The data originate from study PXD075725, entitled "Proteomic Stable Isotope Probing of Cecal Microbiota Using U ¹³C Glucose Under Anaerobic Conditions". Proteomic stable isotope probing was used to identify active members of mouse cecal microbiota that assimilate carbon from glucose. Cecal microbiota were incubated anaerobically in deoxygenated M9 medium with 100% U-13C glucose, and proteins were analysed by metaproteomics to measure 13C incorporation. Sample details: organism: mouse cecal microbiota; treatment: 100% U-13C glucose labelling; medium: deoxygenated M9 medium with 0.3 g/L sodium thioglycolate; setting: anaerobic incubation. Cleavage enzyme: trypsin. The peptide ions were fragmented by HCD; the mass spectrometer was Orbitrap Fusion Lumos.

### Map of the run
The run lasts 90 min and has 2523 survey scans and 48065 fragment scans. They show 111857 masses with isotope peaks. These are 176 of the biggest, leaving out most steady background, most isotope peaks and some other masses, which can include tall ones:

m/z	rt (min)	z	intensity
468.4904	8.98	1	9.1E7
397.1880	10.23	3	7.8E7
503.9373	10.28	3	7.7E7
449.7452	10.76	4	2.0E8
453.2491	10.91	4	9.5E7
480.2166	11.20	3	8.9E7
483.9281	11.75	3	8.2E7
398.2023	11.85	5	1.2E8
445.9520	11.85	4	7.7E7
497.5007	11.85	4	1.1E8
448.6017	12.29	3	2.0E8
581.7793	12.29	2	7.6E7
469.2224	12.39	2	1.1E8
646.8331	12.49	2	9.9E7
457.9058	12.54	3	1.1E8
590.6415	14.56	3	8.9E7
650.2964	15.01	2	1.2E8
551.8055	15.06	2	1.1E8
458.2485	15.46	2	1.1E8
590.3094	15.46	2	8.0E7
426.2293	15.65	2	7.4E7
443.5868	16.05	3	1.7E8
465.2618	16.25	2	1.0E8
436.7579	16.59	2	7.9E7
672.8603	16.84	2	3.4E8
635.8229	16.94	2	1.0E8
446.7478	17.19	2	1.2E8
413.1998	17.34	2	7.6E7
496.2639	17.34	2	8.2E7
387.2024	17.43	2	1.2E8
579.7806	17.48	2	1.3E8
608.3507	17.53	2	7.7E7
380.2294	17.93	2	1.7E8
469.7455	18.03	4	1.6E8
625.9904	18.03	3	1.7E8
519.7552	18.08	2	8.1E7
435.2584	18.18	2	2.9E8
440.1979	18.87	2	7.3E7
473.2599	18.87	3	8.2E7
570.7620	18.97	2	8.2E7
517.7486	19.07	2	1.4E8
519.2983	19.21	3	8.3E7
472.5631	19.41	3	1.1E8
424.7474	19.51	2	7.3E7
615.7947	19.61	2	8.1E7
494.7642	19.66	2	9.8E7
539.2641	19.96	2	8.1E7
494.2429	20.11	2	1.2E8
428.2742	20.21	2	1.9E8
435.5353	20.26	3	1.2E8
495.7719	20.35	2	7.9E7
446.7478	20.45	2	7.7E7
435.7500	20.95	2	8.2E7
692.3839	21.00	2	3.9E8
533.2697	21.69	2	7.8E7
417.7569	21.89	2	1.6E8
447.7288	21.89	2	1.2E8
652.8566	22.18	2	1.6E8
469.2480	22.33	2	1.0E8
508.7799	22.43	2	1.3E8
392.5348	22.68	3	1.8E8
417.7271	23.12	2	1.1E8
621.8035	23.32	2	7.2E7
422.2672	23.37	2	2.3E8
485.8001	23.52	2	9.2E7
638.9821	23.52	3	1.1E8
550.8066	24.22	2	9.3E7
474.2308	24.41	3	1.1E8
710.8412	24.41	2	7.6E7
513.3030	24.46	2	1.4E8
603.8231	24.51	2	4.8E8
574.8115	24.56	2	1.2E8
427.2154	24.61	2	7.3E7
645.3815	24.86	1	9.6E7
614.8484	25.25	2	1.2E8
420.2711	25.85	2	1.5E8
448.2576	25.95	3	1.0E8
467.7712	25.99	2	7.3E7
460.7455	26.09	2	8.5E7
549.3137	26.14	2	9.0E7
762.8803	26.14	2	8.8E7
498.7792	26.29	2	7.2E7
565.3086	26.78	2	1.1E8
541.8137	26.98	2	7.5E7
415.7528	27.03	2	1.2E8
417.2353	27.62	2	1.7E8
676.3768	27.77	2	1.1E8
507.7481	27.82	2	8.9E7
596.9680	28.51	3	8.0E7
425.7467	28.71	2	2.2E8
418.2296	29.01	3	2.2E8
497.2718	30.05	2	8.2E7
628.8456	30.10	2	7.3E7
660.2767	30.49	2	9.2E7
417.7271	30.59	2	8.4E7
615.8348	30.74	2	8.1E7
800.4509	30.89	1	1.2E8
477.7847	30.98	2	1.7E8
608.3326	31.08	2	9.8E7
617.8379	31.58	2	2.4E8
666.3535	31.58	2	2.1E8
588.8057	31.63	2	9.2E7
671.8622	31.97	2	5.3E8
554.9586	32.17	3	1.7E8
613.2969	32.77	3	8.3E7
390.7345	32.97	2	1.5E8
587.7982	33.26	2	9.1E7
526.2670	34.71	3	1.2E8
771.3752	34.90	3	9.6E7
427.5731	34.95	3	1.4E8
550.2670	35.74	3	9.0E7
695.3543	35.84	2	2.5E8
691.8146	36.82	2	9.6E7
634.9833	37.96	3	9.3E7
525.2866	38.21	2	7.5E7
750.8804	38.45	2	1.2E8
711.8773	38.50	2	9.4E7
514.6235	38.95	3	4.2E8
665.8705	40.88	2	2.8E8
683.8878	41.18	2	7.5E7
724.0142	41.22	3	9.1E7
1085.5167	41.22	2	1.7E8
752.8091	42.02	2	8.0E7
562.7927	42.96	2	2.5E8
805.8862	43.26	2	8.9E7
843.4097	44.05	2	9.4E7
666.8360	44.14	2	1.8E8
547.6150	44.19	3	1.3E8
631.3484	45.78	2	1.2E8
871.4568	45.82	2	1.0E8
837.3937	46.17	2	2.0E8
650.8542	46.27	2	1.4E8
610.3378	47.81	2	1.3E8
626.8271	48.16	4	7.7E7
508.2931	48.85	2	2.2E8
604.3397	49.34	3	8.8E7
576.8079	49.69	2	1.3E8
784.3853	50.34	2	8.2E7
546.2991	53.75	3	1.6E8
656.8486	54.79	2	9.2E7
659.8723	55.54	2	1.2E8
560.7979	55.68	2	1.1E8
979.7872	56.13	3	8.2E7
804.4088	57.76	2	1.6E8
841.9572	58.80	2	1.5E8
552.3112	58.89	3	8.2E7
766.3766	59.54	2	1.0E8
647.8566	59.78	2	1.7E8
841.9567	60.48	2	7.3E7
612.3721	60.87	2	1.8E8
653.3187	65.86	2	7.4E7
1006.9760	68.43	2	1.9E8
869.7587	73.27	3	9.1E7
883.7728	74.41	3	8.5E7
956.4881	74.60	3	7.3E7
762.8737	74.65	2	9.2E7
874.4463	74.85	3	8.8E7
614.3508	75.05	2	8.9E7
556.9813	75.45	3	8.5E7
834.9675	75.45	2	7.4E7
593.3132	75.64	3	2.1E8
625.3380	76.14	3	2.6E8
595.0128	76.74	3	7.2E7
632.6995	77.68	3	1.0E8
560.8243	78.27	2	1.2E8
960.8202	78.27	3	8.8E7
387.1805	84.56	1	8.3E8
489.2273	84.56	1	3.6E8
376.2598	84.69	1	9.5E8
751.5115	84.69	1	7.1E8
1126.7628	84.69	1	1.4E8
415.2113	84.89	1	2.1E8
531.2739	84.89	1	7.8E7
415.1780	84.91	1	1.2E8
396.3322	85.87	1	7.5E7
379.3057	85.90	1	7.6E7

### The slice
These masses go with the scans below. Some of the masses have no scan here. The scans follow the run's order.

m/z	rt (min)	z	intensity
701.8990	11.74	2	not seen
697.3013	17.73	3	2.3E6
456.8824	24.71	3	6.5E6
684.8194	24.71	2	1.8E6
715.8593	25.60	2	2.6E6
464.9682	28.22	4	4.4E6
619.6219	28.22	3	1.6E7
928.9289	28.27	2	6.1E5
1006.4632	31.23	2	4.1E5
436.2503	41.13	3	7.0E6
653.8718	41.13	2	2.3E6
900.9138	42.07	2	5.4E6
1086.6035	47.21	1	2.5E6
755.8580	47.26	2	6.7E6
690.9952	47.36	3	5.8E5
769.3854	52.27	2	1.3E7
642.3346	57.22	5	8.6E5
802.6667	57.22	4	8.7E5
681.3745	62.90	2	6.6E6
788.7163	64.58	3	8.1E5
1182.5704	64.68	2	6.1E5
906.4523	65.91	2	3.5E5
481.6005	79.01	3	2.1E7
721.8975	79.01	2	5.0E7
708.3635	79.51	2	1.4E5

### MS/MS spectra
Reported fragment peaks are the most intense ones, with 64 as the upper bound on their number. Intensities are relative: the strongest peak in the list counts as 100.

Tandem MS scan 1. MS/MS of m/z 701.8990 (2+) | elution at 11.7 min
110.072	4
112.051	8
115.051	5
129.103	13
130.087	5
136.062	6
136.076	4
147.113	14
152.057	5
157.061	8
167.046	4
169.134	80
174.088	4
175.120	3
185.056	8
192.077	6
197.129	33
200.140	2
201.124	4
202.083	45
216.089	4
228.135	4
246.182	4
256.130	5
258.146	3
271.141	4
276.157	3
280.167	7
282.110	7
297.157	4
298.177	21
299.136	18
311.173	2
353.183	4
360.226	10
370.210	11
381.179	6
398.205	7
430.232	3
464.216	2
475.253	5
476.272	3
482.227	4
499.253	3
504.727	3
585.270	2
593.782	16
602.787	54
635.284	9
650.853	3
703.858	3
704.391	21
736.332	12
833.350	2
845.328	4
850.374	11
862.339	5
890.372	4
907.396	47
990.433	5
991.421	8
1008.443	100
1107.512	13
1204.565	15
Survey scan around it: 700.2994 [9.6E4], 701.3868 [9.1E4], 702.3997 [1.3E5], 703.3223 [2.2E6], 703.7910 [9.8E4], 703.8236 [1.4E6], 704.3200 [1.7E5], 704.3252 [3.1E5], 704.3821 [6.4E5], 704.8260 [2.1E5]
Putative peptide: none found

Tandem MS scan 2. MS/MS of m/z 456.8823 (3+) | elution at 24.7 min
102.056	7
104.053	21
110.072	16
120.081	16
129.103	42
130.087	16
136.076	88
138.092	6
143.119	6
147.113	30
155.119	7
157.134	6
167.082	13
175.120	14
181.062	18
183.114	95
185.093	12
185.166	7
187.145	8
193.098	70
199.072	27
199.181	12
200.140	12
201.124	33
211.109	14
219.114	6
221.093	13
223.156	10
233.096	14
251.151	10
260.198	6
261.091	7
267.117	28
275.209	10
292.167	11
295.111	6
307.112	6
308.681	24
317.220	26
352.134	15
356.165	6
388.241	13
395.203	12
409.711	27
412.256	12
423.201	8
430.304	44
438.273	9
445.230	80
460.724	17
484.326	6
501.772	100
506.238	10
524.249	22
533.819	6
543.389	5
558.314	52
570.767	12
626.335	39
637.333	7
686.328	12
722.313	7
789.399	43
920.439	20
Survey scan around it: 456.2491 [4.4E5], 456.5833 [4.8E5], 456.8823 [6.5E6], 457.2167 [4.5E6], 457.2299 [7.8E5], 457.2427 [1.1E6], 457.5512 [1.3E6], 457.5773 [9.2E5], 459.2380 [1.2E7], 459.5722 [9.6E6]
Putative peptide: EVGYMYGMYKK
P(correct): 99%
Close rivals: none close
Peak assignments:
a(1): 102.056
immonium M: 104.053
y(1)-H2O: 129.103
y(1)-NH3: 130.087
immonium Y: 136.076
y(1): 147.113
a(2): 201.124
b(2)-H2O: 211.109
y(2): 275.209
internal GYM: 352.134
y(6)²⁺: 395.203
y(3): 438.273
y(7)²⁺: 460.724
y(9)²⁺: 570.767
y(5): 626.335
y(6): 789.399
y(7): 920.439

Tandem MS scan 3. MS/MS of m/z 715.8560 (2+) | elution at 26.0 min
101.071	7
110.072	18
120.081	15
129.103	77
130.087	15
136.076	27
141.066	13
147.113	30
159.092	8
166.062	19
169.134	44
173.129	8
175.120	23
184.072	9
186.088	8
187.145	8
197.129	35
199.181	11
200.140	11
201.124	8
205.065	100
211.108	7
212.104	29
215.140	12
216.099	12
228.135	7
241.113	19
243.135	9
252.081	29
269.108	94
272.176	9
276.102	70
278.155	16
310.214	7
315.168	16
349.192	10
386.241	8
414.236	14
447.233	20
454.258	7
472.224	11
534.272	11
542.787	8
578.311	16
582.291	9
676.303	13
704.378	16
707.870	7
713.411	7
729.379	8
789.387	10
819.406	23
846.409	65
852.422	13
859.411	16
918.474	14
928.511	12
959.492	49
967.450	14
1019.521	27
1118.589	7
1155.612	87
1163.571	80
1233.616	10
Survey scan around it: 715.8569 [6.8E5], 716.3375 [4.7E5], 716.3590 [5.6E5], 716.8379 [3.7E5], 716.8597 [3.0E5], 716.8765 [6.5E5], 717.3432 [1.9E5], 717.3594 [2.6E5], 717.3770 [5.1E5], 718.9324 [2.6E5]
Putative peptide: M[+15.9949]GAPVIGLNDSGGAR
P(correct): 99%
Close rivals: none close
Peak assignments:
b(2)-CH4SO: 141.066
y(1): 175.120
internal GGA: 186.088
b(2): 205.065
b(3)-CH4SO: 212.104
b(3): 276.102
internal PVI: 310.214
y(5): 447.233
b(5): 472.224
y(12)²⁺: 578.311
y(7): 676.303
y(8): 789.387
y(9): 846.409
y(10): 959.492
b(10)-NH3: 967.450
y(12): 1155.612

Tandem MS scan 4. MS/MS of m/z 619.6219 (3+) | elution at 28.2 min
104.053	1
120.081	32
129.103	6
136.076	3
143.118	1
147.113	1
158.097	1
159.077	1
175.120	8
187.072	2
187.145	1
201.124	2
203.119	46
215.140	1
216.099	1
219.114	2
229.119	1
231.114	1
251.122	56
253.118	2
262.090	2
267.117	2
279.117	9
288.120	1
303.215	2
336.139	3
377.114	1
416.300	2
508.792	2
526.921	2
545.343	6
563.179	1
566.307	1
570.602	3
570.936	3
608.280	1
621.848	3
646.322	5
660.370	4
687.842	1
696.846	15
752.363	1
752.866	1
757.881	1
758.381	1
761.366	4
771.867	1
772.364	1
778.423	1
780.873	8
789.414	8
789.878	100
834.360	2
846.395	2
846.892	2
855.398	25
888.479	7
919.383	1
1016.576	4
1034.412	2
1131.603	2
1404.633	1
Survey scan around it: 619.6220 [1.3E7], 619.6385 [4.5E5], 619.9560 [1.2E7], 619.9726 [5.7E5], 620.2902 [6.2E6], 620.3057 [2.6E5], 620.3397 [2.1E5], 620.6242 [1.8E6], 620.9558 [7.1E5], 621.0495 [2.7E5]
Putative peptide: FMGETC[+57.0215]DKVEDEIKR
P(correct): 99%
Close rivals: none close
Peak assignments:
immonium M: 104.053
immonium F: 120.081
internal GE-CO: 159.077
y(1): 175.120
internal GE: 187.072
internal VE-CO: 201.124
internal VE: 229.119
a(2): 251.122
b(2): 279.117
internal GET: 288.120
y(2): 303.215
b(3): 336.139
internal TC[+57.0215]D: 377.114
y(3): 416.300
y(8)²⁺: 508.792
y(13)³⁺: 526.921
y(4): 545.343
y(9)²⁺: 566.307
y(14)³⁺: 570.602
y(14)³⁺ 13C: 570.936
y(10)²⁺: 646.322
y(5): 660.370
y(11)-H2O²⁺: 687.842
y(11)²⁺: 696.846
y(12)-H2O²⁺: 752.363
y(12)-H2O²⁺ 13C: 752.866
y(12)²⁺: 761.366
y(13)-H2O²⁺: 780.873
y(6): 789.414
y(13)²⁺: 789.878
y(14)-H2O²⁺: 846.395
y(14)-NH3²⁺: 846.892
y(14)²⁺: 855.398
y(7): 888.479
y(8): 1016.576
y(9): 1131.603

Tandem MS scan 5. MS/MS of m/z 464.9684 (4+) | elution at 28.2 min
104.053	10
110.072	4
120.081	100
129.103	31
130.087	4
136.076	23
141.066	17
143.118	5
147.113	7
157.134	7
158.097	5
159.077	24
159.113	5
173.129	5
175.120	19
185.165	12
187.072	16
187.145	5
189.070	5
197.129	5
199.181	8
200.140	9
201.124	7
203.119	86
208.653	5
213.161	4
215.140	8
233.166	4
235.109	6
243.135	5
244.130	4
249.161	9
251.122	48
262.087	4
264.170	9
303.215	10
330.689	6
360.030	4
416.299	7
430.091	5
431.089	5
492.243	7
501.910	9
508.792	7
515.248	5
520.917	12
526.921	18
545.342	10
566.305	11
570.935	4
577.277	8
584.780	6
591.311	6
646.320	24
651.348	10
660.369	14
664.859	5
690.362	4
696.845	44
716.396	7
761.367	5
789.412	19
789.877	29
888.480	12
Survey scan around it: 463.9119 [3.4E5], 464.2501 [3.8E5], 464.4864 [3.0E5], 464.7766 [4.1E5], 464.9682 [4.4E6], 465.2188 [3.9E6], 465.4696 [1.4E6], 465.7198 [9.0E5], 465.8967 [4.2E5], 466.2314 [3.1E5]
Same neutral mass as scan 4, in a different charge state and at about the same time. Shared peaks include that scan's y(7), y(8)²⁺, y(9)²⁺, y(10)²⁺, y(11)²⁺, y(12)²⁺, y(13)²⁺ and y(13)³⁺.
Putative peptide: FMGETC[+57.0215]DKVEDEIKR
P(correct): 99%
Close rivals: none close
Peak assignments:
immonium M: 104.053
immonium F: 120.081
internal GE-CO: 159.077
y(1): 175.120
internal GE: 187.072
internal MG: 189.070
y(3)-NH3²⁺: 200.140
y(3)²⁺: 208.653
internal EI-CO: 215.140
internal EI: 243.135
internal DK: 244.130
a(2): 251.122
internal TC[+57.0215]: 262.087
y(4)-H2O²⁺: 264.170
y(2): 303.215
y(5)²⁺: 330.689
y(3): 416.299
y(8)²⁺: 508.792
y(13)³⁺: 526.921
y(4): 545.342
y(9)²⁺: 566.305
y(10)²⁺: 646.320
y(5): 660.369
y(11)²⁺: 696.845
y(12)²⁺: 761.367
y(6): 789.412
y(13)²⁺: 789.877
y(7): 888.480

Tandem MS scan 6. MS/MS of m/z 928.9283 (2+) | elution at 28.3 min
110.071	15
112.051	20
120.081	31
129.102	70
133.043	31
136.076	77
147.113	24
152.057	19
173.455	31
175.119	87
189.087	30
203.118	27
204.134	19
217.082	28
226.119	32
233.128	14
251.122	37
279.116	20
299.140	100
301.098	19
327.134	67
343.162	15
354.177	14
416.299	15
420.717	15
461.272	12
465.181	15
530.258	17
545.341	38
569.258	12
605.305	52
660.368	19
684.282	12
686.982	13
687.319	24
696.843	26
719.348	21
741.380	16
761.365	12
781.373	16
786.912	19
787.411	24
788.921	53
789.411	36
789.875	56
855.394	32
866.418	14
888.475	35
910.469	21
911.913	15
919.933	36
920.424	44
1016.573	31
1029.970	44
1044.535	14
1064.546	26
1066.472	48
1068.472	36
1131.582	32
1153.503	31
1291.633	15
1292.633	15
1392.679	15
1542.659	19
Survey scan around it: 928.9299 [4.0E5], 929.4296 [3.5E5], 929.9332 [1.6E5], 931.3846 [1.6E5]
The same neutral mass as scan 4, in a different charge state and at about the same time. Recurring here: scan 4's y(5), y(6), y(7), y(8), y(11)²⁺, y(12)²⁺, y(13)²⁺ and y(14)²⁺.
Putative peptide: FMGETC[+57.0215]DKVEDEIKR
P(correct): 99%
Close rivals: none close
Peak assignments:
immonium F: 120.081
immonium C(cam): 133.043
y(1): 175.119
a(2): 251.122
b(2): 279.116
y(3): 416.299
b(4): 465.181
y(4): 545.341
y(5): 660.368
y(11)²⁺: 696.843
y(12)²⁺: 761.365
y(6): 789.411
y(13)²⁺: 789.875
y(14)²⁺: 855.394
y(7): 888.475
prec-H2O²⁺: 919.933
prec-NH3²⁺: 920.424
y(8): 1016.573
y(10): 1291.633
y(10) 13C: 1292.633
y(11): 1392.679

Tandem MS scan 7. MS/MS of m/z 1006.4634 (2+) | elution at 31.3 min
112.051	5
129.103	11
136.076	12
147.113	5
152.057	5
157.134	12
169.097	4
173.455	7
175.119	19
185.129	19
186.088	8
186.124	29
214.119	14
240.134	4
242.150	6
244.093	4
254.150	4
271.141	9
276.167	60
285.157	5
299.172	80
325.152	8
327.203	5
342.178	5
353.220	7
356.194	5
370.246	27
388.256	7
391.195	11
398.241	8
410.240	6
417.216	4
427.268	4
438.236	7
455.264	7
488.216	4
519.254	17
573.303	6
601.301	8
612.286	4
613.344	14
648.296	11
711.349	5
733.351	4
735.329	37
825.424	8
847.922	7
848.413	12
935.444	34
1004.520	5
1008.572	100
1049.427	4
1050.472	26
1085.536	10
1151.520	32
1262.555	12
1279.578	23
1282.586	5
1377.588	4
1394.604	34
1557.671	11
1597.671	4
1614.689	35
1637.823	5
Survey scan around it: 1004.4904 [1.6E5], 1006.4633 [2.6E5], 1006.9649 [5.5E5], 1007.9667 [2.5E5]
Putative peptide: LANVGYDQTDSLSEQDTR
P(correct): 99%
Close rivals: none close
Peak assignments:
immonium Y: 136.076
a(2): 157.134
y(1): 175.119
b(2): 185.129
internal AN: 186.088
internal NV-CO: 186.124
internal NV: 214.119
internal DQ: 244.093
internal NVG: 271.141
y(2): 276.167
internal ANV: 285.157
b(3): 299.172
internal ANVG: 342.178
a(4): 370.246
y(3): 391.195
b(4): 398.241
a(5): 427.268
b(5)-NH3: 438.236
b(5): 455.264
y(4): 519.254
b(6)-NH3: 601.301
y(5): 648.296
b(7): 733.351
y(6): 735.329
y(7): 848.413
y(8): 935.444
y(9): 1050.472
y(10): 1151.520
y(11)-NH3: 1262.555
y(11): 1279.578
y(12)-NH3: 1377.588
y(12): 1394.604
y(13): 1557.671
y(14)-NH3: 1597.671
y(14): 1614.689

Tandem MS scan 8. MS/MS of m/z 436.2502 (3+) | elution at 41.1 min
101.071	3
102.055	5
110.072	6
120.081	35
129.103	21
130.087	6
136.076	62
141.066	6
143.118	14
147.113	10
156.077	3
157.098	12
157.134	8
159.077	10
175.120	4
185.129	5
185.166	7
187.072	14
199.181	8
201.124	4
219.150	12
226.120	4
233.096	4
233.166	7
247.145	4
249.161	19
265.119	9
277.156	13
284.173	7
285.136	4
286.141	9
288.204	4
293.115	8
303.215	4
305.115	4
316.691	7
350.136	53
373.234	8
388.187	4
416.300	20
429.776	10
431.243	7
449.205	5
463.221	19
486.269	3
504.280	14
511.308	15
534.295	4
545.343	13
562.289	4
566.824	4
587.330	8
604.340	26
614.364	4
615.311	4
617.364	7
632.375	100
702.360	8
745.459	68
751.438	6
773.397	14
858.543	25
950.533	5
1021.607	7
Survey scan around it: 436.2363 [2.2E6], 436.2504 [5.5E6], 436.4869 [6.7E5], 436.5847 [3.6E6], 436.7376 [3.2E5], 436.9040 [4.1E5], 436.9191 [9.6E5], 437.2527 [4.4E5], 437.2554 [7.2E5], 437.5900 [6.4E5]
Putative peptide: VGEYLISELRK
P(correct): 99%
Close rivals: none close
Peak assignments:
immonium E: 102.055
a(2): 129.103
y(1)-NH3: 130.087
immonium Y: 136.076
y(1): 147.113
b(2): 157.098
internal GE-CO: 159.077
internal GE: 187.072
internal IS: 201.124
internal YL-CO: 249.161
internal EY-CO: 265.119
internal YL: 277.156
b(3): 286.141
internal EY: 293.115
y(2): 303.215
y(5)²⁺: 316.691
internal GEY: 350.136
y(6)²⁺: 373.234
y(3): 416.300
y(7)²⁺: 429.776
b(4): 449.205
internal GEYL: 463.221
internal SELR: 486.269
y(8)²⁺: 511.308
a(5): 534.295
y(4): 545.343
b(5): 562.289
y(9)-H2O²⁺: 566.824
y(10)²⁺: 604.340
y(5)-H2O: 614.364
y(5): 632.375
y(6): 745.459
y(7): 858.543
y(8): 1021.607

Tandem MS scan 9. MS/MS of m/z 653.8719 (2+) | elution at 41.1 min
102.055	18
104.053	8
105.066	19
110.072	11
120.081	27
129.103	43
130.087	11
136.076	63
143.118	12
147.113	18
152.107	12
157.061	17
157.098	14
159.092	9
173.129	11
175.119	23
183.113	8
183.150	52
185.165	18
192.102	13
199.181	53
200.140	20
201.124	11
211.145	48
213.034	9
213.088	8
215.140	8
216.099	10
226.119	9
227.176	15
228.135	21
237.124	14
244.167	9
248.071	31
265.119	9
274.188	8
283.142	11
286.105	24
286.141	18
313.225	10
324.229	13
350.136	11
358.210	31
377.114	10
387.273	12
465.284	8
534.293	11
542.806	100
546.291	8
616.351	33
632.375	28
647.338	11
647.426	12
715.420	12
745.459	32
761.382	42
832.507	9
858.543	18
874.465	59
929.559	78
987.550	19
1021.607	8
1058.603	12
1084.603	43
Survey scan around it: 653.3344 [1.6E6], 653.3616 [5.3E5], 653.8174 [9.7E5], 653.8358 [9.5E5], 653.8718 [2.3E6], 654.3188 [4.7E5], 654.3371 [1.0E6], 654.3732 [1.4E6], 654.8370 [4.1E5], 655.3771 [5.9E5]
Same neutral mass as scan 8, in a different charge state and at about the same time. Recurring here: that scan's b(2), b(3), y(1), y(5), y(6), y(7) and y(8).
Putative peptide: VGEYLISELRK
P(correct): 99%
Close rivals: none close
Peak assignments:
immonium E: 102.055
a(2): 129.103
y(1)-NH3: 130.087
immonium Y: 136.076
y(1): 147.113
b(2): 157.098
b(3): 286.141
y(5): 632.375
y(6): 745.459
y(7): 858.543
y(8): 1021.607

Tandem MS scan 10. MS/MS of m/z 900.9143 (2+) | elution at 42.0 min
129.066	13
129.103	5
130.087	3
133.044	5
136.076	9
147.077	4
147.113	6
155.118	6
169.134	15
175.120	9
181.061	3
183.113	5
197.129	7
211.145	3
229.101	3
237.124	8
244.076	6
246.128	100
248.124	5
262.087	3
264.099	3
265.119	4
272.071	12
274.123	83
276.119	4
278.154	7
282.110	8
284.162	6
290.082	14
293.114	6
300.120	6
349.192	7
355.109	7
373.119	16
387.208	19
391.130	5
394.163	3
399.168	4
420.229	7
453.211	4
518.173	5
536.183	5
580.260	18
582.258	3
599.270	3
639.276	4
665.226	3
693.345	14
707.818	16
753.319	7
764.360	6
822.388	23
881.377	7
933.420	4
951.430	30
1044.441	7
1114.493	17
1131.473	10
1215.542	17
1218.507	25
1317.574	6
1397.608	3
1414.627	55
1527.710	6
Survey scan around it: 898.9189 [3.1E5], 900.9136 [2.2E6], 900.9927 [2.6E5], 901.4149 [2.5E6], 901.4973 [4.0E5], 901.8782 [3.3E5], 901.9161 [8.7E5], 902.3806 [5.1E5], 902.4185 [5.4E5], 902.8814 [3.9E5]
Putative peptide: C[+57.0215]ILPVSSYQNGEYDR
P(correct): 99%
Close rivals: none close
Peak assignments:
a(1): 133.044
immonium Y: 136.076
internal PV-CO: 169.134
y(1): 175.120
internal PV: 197.129
internal LP: 211.145
a(2): 246.128
internal EY-CO: 265.119
b(2): 274.123
internal PVS: 284.162
internal EY: 293.114
b(3): 387.208
y(3): 453.211
y(4): 582.258
y(5): 639.276
y(12)²⁺: 707.818
y(6): 753.319
y(13)²⁺: 764.360
y(7): 881.377
y(8): 1044.441
y(9): 1131.473
y(10): 1218.507
y(11): 1317.574
y(12)-NH3: 1397.608
y(12): 1414.627
y(13): 1527.710

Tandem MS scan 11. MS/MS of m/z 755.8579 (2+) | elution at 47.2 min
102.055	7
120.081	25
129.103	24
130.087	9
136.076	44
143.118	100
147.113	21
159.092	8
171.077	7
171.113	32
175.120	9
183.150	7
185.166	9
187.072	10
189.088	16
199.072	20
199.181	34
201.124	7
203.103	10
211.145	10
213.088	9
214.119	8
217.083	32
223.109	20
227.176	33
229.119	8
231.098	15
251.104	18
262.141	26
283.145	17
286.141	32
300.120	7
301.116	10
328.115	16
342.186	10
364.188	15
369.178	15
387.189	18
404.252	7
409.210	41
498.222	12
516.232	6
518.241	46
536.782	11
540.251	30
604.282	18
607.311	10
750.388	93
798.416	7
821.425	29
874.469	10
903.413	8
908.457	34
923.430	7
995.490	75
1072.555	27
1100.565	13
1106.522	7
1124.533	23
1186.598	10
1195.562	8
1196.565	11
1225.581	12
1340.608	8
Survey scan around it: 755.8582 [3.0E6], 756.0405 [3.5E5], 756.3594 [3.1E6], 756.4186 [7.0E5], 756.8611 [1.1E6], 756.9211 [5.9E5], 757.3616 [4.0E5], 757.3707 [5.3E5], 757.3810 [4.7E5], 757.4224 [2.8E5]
Putative peptide: GLDTESSAPLMFDK
P(correct): 99%
Close rivals: none close
Peak assignments:
immonium E: 102.055
immonium F: 120.081
y(1)-H2O: 129.103
y(1)-NH3: 130.087
a(2): 143.118
y(1): 147.113
b(2): 171.113
internal PL-CO: 183.150
internal DT-CO: 189.088
internal DT-H2O: 199.072
internal LD-CO: 201.124
internal TE-CO: 203.103
internal PL: 211.145
internal TE-H2O: 213.088
internal DT: 217.083
internal LD: 229.119
internal TE: 231.098
y(2): 262.141
b(3): 286.141
internal PLM: 342.186
b(4)-H2O: 369.178
b(4): 387.189
y(3): 409.210
b(5)-H2O: 498.222
b(5): 516.232
y(4): 540.251
internal PLMFD: 604.282
y(6): 750.388
y(7): 821.425
y(8): 908.457
y(9): 995.490
y(10)-H2O: 1106.522
y(10): 1124.533
y(11): 1225.581
y(12): 1340.608

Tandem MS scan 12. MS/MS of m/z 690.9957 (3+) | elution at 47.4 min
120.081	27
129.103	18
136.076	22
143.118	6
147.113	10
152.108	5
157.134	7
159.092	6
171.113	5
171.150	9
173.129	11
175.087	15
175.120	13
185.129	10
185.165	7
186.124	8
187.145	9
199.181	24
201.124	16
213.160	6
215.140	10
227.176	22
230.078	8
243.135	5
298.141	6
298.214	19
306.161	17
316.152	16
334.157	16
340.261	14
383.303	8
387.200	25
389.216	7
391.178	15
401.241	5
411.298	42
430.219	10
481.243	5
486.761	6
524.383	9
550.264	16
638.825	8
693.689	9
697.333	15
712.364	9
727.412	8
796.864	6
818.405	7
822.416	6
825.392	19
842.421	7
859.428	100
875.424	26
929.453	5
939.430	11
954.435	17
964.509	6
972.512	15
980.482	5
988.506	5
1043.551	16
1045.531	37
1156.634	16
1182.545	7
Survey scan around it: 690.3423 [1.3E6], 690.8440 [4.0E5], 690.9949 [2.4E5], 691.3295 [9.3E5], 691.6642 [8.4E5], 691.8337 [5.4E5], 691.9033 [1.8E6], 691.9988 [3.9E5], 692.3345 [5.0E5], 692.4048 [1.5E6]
Putative peptide: NDGTPYPAILVTTADHDDR
P(correct): 65%
Close rivals: none close
Peak assignments:
immonium Y: 136.076
y(1): 175.120
b(2): 230.078
y(13)²⁺: 712.364
b(16)-NH3²⁺: 825.392
y(15)²⁺: 842.421
Apparently also in the isolation window: FWGLGGDGTVGANK [z=2] - y(1) 147.113, b(2) 334.157, y(4) 389.216, b(3) 391.178, y(9) 818.405, y(10) 875.424, y(11) 988.506, y(12) 1045.531

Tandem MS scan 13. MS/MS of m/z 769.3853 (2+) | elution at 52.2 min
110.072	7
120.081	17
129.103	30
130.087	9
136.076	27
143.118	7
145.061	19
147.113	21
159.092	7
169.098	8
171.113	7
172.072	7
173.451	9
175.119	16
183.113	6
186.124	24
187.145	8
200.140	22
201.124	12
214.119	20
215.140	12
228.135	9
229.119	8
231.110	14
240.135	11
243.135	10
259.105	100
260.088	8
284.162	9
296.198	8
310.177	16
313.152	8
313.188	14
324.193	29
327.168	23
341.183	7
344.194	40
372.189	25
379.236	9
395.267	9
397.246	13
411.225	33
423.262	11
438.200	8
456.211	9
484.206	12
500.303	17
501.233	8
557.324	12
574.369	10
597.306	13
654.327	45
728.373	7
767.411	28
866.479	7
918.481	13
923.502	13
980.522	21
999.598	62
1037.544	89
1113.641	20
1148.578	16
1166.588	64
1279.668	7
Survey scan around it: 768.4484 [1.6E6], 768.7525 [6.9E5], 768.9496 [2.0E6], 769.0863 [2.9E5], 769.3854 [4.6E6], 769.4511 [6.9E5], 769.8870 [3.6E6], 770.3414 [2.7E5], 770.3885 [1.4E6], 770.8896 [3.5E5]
Putative peptide: SGNIEGGGVLGWTYK
P(correct): 99%
Close rivals: none close
Peak assignments:
y(1)-H2O: 129.103
y(1)-NH3: 130.087
immonium Y: 136.076
internal LG-CO: 143.118
b(2): 145.061
y(1): 147.113
immonium W: 159.092
internal LG: 171.113
internal GN: 172.072
internal NI-CO: 200.140
internal GGV: 214.119
internal IE-CO: 215.140
internal NI: 228.135
a(3): 231.110
internal IE: 243.135
b(3): 259.105
y(2): 310.177
a(4): 344.194
b(4): 372.189
y(3): 411.225
b(5)-NH3: 484.206
b(5): 501.233
y(4): 597.306
y(5): 654.327
y(6): 767.411
y(7): 866.479
y(8): 923.502
y(9): 980.522
y(10): 1037.544
y(11)-H2O: 1148.578
y(11): 1166.588
y(12): 1279.668

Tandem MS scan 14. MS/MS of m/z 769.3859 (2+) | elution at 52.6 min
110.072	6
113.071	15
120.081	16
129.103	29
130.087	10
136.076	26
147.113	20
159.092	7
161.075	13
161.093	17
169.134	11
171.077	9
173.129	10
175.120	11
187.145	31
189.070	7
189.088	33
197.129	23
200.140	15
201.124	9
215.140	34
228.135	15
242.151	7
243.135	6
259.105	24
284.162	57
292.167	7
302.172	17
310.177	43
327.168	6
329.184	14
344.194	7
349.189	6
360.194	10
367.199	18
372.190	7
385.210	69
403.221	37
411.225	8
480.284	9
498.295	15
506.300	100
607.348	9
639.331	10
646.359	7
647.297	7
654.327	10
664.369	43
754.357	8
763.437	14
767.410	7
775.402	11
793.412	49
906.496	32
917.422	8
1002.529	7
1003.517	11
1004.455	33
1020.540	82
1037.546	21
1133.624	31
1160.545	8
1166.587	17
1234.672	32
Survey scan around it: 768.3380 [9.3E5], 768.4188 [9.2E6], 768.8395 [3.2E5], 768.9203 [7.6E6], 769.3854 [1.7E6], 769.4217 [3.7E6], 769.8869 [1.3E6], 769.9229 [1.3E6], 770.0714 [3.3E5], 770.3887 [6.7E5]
Same precursor as scan 13 and at about the same time. The peaks in common include that scan's b(4), y(1), y(2), y(3), y(5), y(6), y(10) and y(11).
Putative peptide: SGNIEGGGVLGWTYK
P(correct): 99%
Close rivals: none close
Peak assignments:
y(1)-H2O: 129.103
y(1)-NH3: 130.087
immonium Y: 136.076
y(1): 147.113
immonium W: 159.092
b(3): 259.105
y(2)-H2O: 292.167
y(2): 310.177
a(4): 344.194
b(4): 372.190
y(3): 411.225
y(5): 654.327
y(6): 767.410
y(10): 1037.546
y(11): 1166.587

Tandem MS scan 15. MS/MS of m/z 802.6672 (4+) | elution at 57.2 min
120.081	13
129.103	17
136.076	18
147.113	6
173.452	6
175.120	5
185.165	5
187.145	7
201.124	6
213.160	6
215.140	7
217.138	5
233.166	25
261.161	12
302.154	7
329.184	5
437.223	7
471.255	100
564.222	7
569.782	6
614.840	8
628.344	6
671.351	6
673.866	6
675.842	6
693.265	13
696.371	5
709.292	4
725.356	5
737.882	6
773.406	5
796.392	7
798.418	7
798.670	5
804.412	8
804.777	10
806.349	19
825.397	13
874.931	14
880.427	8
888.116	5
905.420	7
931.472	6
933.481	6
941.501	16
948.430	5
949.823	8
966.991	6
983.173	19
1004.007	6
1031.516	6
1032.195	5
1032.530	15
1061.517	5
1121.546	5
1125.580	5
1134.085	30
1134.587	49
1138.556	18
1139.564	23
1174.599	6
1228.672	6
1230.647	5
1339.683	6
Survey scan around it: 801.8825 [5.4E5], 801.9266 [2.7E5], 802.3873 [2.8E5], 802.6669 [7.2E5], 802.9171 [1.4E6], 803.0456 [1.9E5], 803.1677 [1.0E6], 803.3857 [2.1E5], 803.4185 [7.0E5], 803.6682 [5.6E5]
Putative peptide: IFTALTKEEIEALVAEHQQDPGQRPMQK
P(correct): 90%
Close rivals: none close
Peak assignments:
immonium F: 120.081
y(1)-H2O: 129.103
y(1): 147.113
internal LV-CO: 185.165
internal LT-CO: 187.145
internal LV: 213.160
internal LT: 215.140
a(2): 233.166
b(2): 261.161
y(8)²⁺: 471.255
b(12)²⁺: 673.866
y(12)²⁺: 725.356
prec-NH3⁴⁺: 798.418
prec-NH3⁴⁺ 13C: 798.670
y(14)²⁺: 825.397
y(15)²⁺: 874.931
y(23)³⁺: 888.116
y(16)²⁺: 931.472
y(8): 941.501
y(17)²⁺: 966.991
y(26)³⁺: 983.173
y(18)²⁺: 1031.516
y(27)³⁺: 1032.195
y(27)³⁺ 13C: 1032.530
b(20)-NH3²⁺: 1125.580
b(20)²⁺: 1134.085
b(20)²⁺ 13C: 1134.587

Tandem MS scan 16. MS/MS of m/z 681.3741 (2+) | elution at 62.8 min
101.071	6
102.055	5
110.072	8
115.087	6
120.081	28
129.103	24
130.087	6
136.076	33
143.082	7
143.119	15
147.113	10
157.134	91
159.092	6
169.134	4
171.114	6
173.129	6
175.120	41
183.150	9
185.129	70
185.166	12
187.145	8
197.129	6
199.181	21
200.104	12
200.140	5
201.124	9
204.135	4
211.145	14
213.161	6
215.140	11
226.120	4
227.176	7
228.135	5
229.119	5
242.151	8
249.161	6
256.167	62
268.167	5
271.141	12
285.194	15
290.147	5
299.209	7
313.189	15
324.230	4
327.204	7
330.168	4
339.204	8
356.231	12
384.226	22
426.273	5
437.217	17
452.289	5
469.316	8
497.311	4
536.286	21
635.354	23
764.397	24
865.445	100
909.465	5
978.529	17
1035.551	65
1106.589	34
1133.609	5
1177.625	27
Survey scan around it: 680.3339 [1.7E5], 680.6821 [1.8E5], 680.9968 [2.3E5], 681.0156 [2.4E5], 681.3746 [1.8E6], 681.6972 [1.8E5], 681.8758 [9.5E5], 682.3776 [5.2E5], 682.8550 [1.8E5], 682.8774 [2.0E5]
Putative peptide: ALAAGITEVVFDR
P(correct): 99%
Close rivals: none close
Peak assignments:
immonium E: 102.055
internal AA-CO: 115.087
immonium F: 120.081
internal AA: 143.082
internal GI-CO: 143.119
a(2): 157.134
internal GI: 171.114
y(1): 175.120
b(2): 185.129
internal IT-CO: 187.145
internal IT-H2O: 197.129
internal AAG: 200.104
internal EV-CO: 201.124
internal IT: 215.140
internal EV: 229.119
internal AGI: 242.151
b(3): 256.167
y(2): 290.147
a(4): 299.209
internal LAAG: 313.189
b(4): 327.204
internal TEV: 330.168
a(5): 356.231
b(5): 384.226
y(3): 437.217
a(6): 469.316
b(6): 497.311
y(4): 536.286
y(5): 635.354
y(6): 764.397
y(7): 865.445
y(8): 978.529
y(9): 1035.551
y(10): 1106.589
y(11): 1177.625

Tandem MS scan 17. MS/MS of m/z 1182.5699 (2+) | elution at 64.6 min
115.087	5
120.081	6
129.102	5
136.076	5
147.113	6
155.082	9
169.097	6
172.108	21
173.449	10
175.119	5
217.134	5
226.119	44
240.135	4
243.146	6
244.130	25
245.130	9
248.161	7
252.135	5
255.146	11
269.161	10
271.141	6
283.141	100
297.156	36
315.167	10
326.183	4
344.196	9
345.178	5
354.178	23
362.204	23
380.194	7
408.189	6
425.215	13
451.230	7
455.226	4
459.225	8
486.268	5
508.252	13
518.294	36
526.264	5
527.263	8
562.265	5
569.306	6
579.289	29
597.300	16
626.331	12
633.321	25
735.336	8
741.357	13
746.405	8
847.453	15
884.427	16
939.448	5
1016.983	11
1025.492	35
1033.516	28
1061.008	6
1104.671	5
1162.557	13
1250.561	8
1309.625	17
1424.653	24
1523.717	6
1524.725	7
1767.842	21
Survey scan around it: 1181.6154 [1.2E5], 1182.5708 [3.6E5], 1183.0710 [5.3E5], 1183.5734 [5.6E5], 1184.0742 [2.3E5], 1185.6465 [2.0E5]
Putative peptide: AATAPGQPFVDFEGETIDGVNTK
P(correct): 99%
Close rivals: none close
Peak assignments:
a(2): 115.087
immonium F: 120.081
y(1)-H2O: 129.102
y(1): 147.113
internal PG: 155.082
internal AP: 169.097
internal PF-CO: 217.134
b(3)-H2O: 226.119
b(3): 244.130
internal PF: 245.130
y(2): 248.161
internal GVN: 271.141
internal PGQ: 283.141
b(4)-H2O: 297.156
b(4): 315.167
y(3)-H2O: 344.196
y(3)-NH3: 345.178
internal APGQ: 354.178
y(3): 362.204
internal PGQP: 380.194
b(6)-H2O: 451.230
internal PFVD: 459.225
y(5): 518.294
internal PGQPF: 527.263
a(7): 569.306
b(7)-H2O: 579.289
b(7): 597.300
internal PGQPFV: 626.331
y(6): 633.321
internal PFVDFE: 735.336
y(7): 746.405
y(8): 847.453
y(16)²⁺: 884.427
y(17)-H2O²⁺: 939.448
y(19)-NH3²⁺: 1016.983
y(19)²⁺: 1025.492
y(10): 1033.516
y(20)²⁺: 1061.008
y(11): 1162.557
y(12): 1309.625
y(13): 1424.653
y(14): 1523.717
y(14) 13C: 1524.725
y(16): 1767.842

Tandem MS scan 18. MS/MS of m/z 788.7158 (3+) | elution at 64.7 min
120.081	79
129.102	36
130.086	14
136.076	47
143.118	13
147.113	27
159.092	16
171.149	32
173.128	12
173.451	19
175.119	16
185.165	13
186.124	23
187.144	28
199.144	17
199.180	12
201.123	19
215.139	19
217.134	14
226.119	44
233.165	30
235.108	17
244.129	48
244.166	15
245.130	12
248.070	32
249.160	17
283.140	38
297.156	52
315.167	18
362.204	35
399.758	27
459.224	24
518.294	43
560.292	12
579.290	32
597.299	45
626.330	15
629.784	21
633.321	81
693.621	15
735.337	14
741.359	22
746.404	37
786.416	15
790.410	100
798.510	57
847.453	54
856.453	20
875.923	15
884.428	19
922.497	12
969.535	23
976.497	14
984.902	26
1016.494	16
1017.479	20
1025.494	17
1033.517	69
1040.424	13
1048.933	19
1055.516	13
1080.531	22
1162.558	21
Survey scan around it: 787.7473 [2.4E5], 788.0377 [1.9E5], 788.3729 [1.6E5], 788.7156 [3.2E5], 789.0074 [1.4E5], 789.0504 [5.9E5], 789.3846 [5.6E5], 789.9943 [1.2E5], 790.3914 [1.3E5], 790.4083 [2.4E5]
The same neutral mass as scan 17, in a different charge state and at about the same time. The peaks in common include scan 17's y(5), y(6), y(7), y(8), y(10), y(11), y(16)²⁺ and y(19)²⁺.
Putative peptide: AATAPGQPFVDFEGETIDGVNTK
P(correct): 99%
Close rivals: none close
Peak assignments:
immonium F: 120.081
y(1)-H2O: 129.102
y(1)-NH3: 130.086
y(1): 147.113
internal TI-CO: 187.144
internal TI: 215.139
internal PF-CO: 217.134
b(3)-H2O: 226.119
b(3): 244.129
internal PF: 245.130
internal PGQ: 283.140
b(4)-H2O: 297.156
b(4): 315.167
y(3): 362.204
internal PFVD: 459.224
y(5): 518.294
b(7)-H2O: 579.290
b(7): 597.299
internal PGQPFV: 626.330
y(6): 633.321
internal PFVDFE: 735.337
y(21)³⁺: 741.359
y(7): 746.404
y(8): 847.453
y(16)²⁺: 884.428
y(9): 976.497
y(10)-NH3: 1016.494
y(19)²⁺: 1025.494
y(10): 1033.517
b(11): 1055.516
y(11): 1162.558

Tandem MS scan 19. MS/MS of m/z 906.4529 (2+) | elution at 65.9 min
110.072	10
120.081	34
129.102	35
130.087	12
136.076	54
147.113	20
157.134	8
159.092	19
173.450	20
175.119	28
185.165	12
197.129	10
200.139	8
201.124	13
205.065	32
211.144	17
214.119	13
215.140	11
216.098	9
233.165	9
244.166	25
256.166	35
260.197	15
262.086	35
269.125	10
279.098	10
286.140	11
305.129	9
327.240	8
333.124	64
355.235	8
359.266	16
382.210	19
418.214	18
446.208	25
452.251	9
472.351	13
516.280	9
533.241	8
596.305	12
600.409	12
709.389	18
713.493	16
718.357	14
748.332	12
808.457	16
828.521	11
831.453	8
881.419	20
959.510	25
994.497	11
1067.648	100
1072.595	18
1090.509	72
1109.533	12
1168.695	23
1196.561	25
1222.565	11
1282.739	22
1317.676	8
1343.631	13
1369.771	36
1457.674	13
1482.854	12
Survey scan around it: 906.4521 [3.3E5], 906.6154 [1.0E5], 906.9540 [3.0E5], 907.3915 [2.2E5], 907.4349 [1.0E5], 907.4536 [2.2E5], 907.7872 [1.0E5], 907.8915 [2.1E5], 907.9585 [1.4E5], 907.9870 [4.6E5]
Putative peptide: AAIVNFSDIYAMNGTPK
P(correct): 99%
Close rivals: none close
Peak assignments:
immonium F: 120.081
y(1)-H2O: 129.102
y(1)-NH3: 130.087
immonium Y: 136.076
y(1): 147.113
y(2): 244.166
b(3): 256.166
a(4): 327.240
b(4): 355.235
b(5)-NH3: 452.251
y(5): 516.280
y(7): 718.357
y(8): 881.419
y(9): 994.497
y(10): 1109.533
y(11): 1196.561
y(12): 1343.631
y(13): 1457.674

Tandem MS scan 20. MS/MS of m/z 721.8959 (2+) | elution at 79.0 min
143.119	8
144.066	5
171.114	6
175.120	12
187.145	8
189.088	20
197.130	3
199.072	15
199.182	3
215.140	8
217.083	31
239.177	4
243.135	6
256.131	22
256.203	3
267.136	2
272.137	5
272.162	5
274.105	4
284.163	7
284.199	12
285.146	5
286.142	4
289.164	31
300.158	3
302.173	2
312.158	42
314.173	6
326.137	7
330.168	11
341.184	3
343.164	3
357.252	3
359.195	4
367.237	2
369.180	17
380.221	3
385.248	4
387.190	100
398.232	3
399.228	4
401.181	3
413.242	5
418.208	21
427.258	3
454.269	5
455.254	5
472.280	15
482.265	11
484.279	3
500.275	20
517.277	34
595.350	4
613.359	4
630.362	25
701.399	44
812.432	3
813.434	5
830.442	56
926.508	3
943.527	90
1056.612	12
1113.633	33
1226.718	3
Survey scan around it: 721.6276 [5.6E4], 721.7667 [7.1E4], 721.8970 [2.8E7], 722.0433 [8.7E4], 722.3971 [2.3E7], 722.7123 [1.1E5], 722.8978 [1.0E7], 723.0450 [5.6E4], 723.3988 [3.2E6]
Putative peptide: DTLGILEAIVENR
P(correct): 99%
Close rivals: none close
Peak assignments:
internal LG-CO: 143.119
internal LG: 171.114
y(1): 175.120
internal TL-CO: 187.145
a(2): 189.088
internal TL-H2O: 197.130
b(2)-H2O: 199.072
internal TL: 215.140
b(2): 217.083
internal LE: 243.135
y(2)-NH3: 272.137
internal TLG: 272.162
internal LGI: 284.199
y(2): 289.164
a(3): 302.173
b(3)-H2O: 312.158
internal LEA: 314.173
b(3): 330.168
internal VEN: 343.164
a(4): 359.195
b(4)-H2O: 369.180
internal TLGI: 385.248
b(4): 387.190
y(3)-NH3: 401.181
internal GILE: 413.242
y(3): 418.208
internal ILEA: 427.258
a(5): 472.280
b(5)-H2O: 482.265
b(5): 500.275
y(4): 517.277
b(6)-H2O: 595.350
b(6): 613.359
y(5): 630.362
y(6): 701.399
y(7)-H2O: 812.432
b(8): 813.434
y(7): 830.442
y(8): 943.527
y(9): 1056.612
y(10): 1113.633
y(11): 1226.718

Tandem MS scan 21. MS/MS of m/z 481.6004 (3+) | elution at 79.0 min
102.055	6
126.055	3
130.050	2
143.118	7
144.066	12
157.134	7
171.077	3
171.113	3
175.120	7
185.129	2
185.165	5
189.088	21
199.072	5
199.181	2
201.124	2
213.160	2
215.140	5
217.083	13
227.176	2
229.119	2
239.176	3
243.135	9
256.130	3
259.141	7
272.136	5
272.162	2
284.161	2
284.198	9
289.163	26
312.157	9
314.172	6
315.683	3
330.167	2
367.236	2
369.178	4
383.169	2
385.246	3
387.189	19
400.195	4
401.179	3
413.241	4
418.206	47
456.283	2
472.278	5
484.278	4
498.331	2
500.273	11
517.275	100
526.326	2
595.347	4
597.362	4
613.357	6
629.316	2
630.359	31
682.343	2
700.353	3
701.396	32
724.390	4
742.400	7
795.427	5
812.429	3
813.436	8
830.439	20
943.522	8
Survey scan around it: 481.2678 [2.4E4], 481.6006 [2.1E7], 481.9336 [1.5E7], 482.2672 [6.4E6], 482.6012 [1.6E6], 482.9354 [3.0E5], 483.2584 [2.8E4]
Same neutral mass as scan 20, in a different charge state and at about the same time. Shared peaks include scan 20's y(1), y(2), y(3), y(4), y(5), y(6), y(7) and y(8).
Putative peptide: DTLGILEAIVENR
P(correct): 99%
Close rivals: none close
Peak assignments:
immonium E: 102.055
internal LG-CO: 143.118
internal AI-CO: 157.134
internal LG: 171.113
y(1): 175.120
internal AI: 185.129
internal IV-CO: 185.165
a(2): 189.088
b(2)-H2O: 199.072
internal IL-CO: 199.181
internal VE-CO: 201.124
internal IV: 213.160
internal TL: 215.140
b(2): 217.083
internal IL: 227.176
internal VE: 229.119
internal LE: 243.135
y(4)²⁺: 259.141
y(2)-NH3: 272.136
internal TLG: 272.162
internal LGI: 284.198
y(2): 289.163
b(3)-H2O: 312.157
internal LEA: 314.172
y(5)²⁺: 315.683
b(3): 330.167
b(4)-H2O: 369.178
internal TLGI: 385.246
b(4): 387.189
y(3)-H2O: 400.195
y(3)-NH3: 401.179
internal GILE: 413.241
y(3): 418.206
a(5): 472.278
b(5): 500.273
y(4): 517.275
b(6)-H2O: 595.347
b(6): 613.357
y(5): 630.359
y(6): 701.396
b(7)-H2O: 724.390
b(7): 742.400
b(8)-H2O: 795.427
y(7)-H2O: 812.429
b(8): 813.436
y(7): 830.439
y(8): 943.522

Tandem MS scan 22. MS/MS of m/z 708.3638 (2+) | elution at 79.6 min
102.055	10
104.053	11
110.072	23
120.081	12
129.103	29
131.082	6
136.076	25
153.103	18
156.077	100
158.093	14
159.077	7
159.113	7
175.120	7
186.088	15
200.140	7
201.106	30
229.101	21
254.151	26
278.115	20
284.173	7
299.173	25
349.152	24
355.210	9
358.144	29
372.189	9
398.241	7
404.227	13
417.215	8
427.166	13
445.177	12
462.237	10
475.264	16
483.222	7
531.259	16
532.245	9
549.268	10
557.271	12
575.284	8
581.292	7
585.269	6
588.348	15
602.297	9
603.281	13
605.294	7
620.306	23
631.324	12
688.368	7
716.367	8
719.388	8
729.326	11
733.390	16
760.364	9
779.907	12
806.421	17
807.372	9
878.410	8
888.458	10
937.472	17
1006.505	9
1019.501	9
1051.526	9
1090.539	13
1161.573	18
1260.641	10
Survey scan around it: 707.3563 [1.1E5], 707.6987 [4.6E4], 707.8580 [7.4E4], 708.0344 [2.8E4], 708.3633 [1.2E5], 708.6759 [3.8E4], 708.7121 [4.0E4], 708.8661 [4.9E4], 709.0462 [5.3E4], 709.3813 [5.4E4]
Putative peptide: no confident match
Several fragments fit a peptide of similar m/z: ASLYNALPMESVNALVAAMKEFEAKH [z=4] - y(1) 156.077, b(2) 159.077, y(2) 284.173, y(3) 355.210, b(5) 549.268, b(6) 620.306, y(5) 631.324, b(7) 733.390, y(6) 760.364, y(7) 888.458, y(8) 1019.501, y(9) 1090.539, y(10) 1161.573, y(11) 1260.641

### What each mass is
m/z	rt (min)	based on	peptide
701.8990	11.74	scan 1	no label
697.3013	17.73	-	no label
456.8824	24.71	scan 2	EVGYMYGMYKK
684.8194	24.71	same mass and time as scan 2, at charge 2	EVGYMYGMYKK
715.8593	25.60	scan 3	M[+15.9949]GAPVIGLNDSGGAR
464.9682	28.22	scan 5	FMGETC[+57.0215]DKVEDEIKR
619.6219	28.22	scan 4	FMGETC[+57.0215]DKVEDEIKR
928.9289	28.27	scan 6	FMGETC[+57.0215]DKVEDEIKR
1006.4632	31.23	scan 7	LANVGYDQTDSLSEQDTR
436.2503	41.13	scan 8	VGEYLISELRK
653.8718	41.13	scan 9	VGEYLISELRK
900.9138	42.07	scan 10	C[+57.0215]ILPVSSYQNGEYDR
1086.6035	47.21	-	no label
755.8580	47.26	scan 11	GLDTESSAPLMFDK
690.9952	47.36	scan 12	NDGTPYPAILVTTADHDDR (uncertain)
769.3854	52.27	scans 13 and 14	SGNIEGGGVLGWTYK
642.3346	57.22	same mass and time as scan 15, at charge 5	IFTALTKEEIEALVAEHQQDPGQRPMQK
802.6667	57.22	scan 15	IFTALTKEEIEALVAEHQQDPGQRPMQK
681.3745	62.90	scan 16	ALAAGITEVVFDR
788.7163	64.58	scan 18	AATAPGQPFVDFEGETIDGVNTK
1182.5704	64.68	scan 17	AATAPGQPFVDFEGETIDGVNTK
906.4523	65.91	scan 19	AAIVNFSDIYAMNGTPK
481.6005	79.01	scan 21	DTLGILEAIVENR
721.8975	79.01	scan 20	DTLGILEAIVENR
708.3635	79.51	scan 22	no label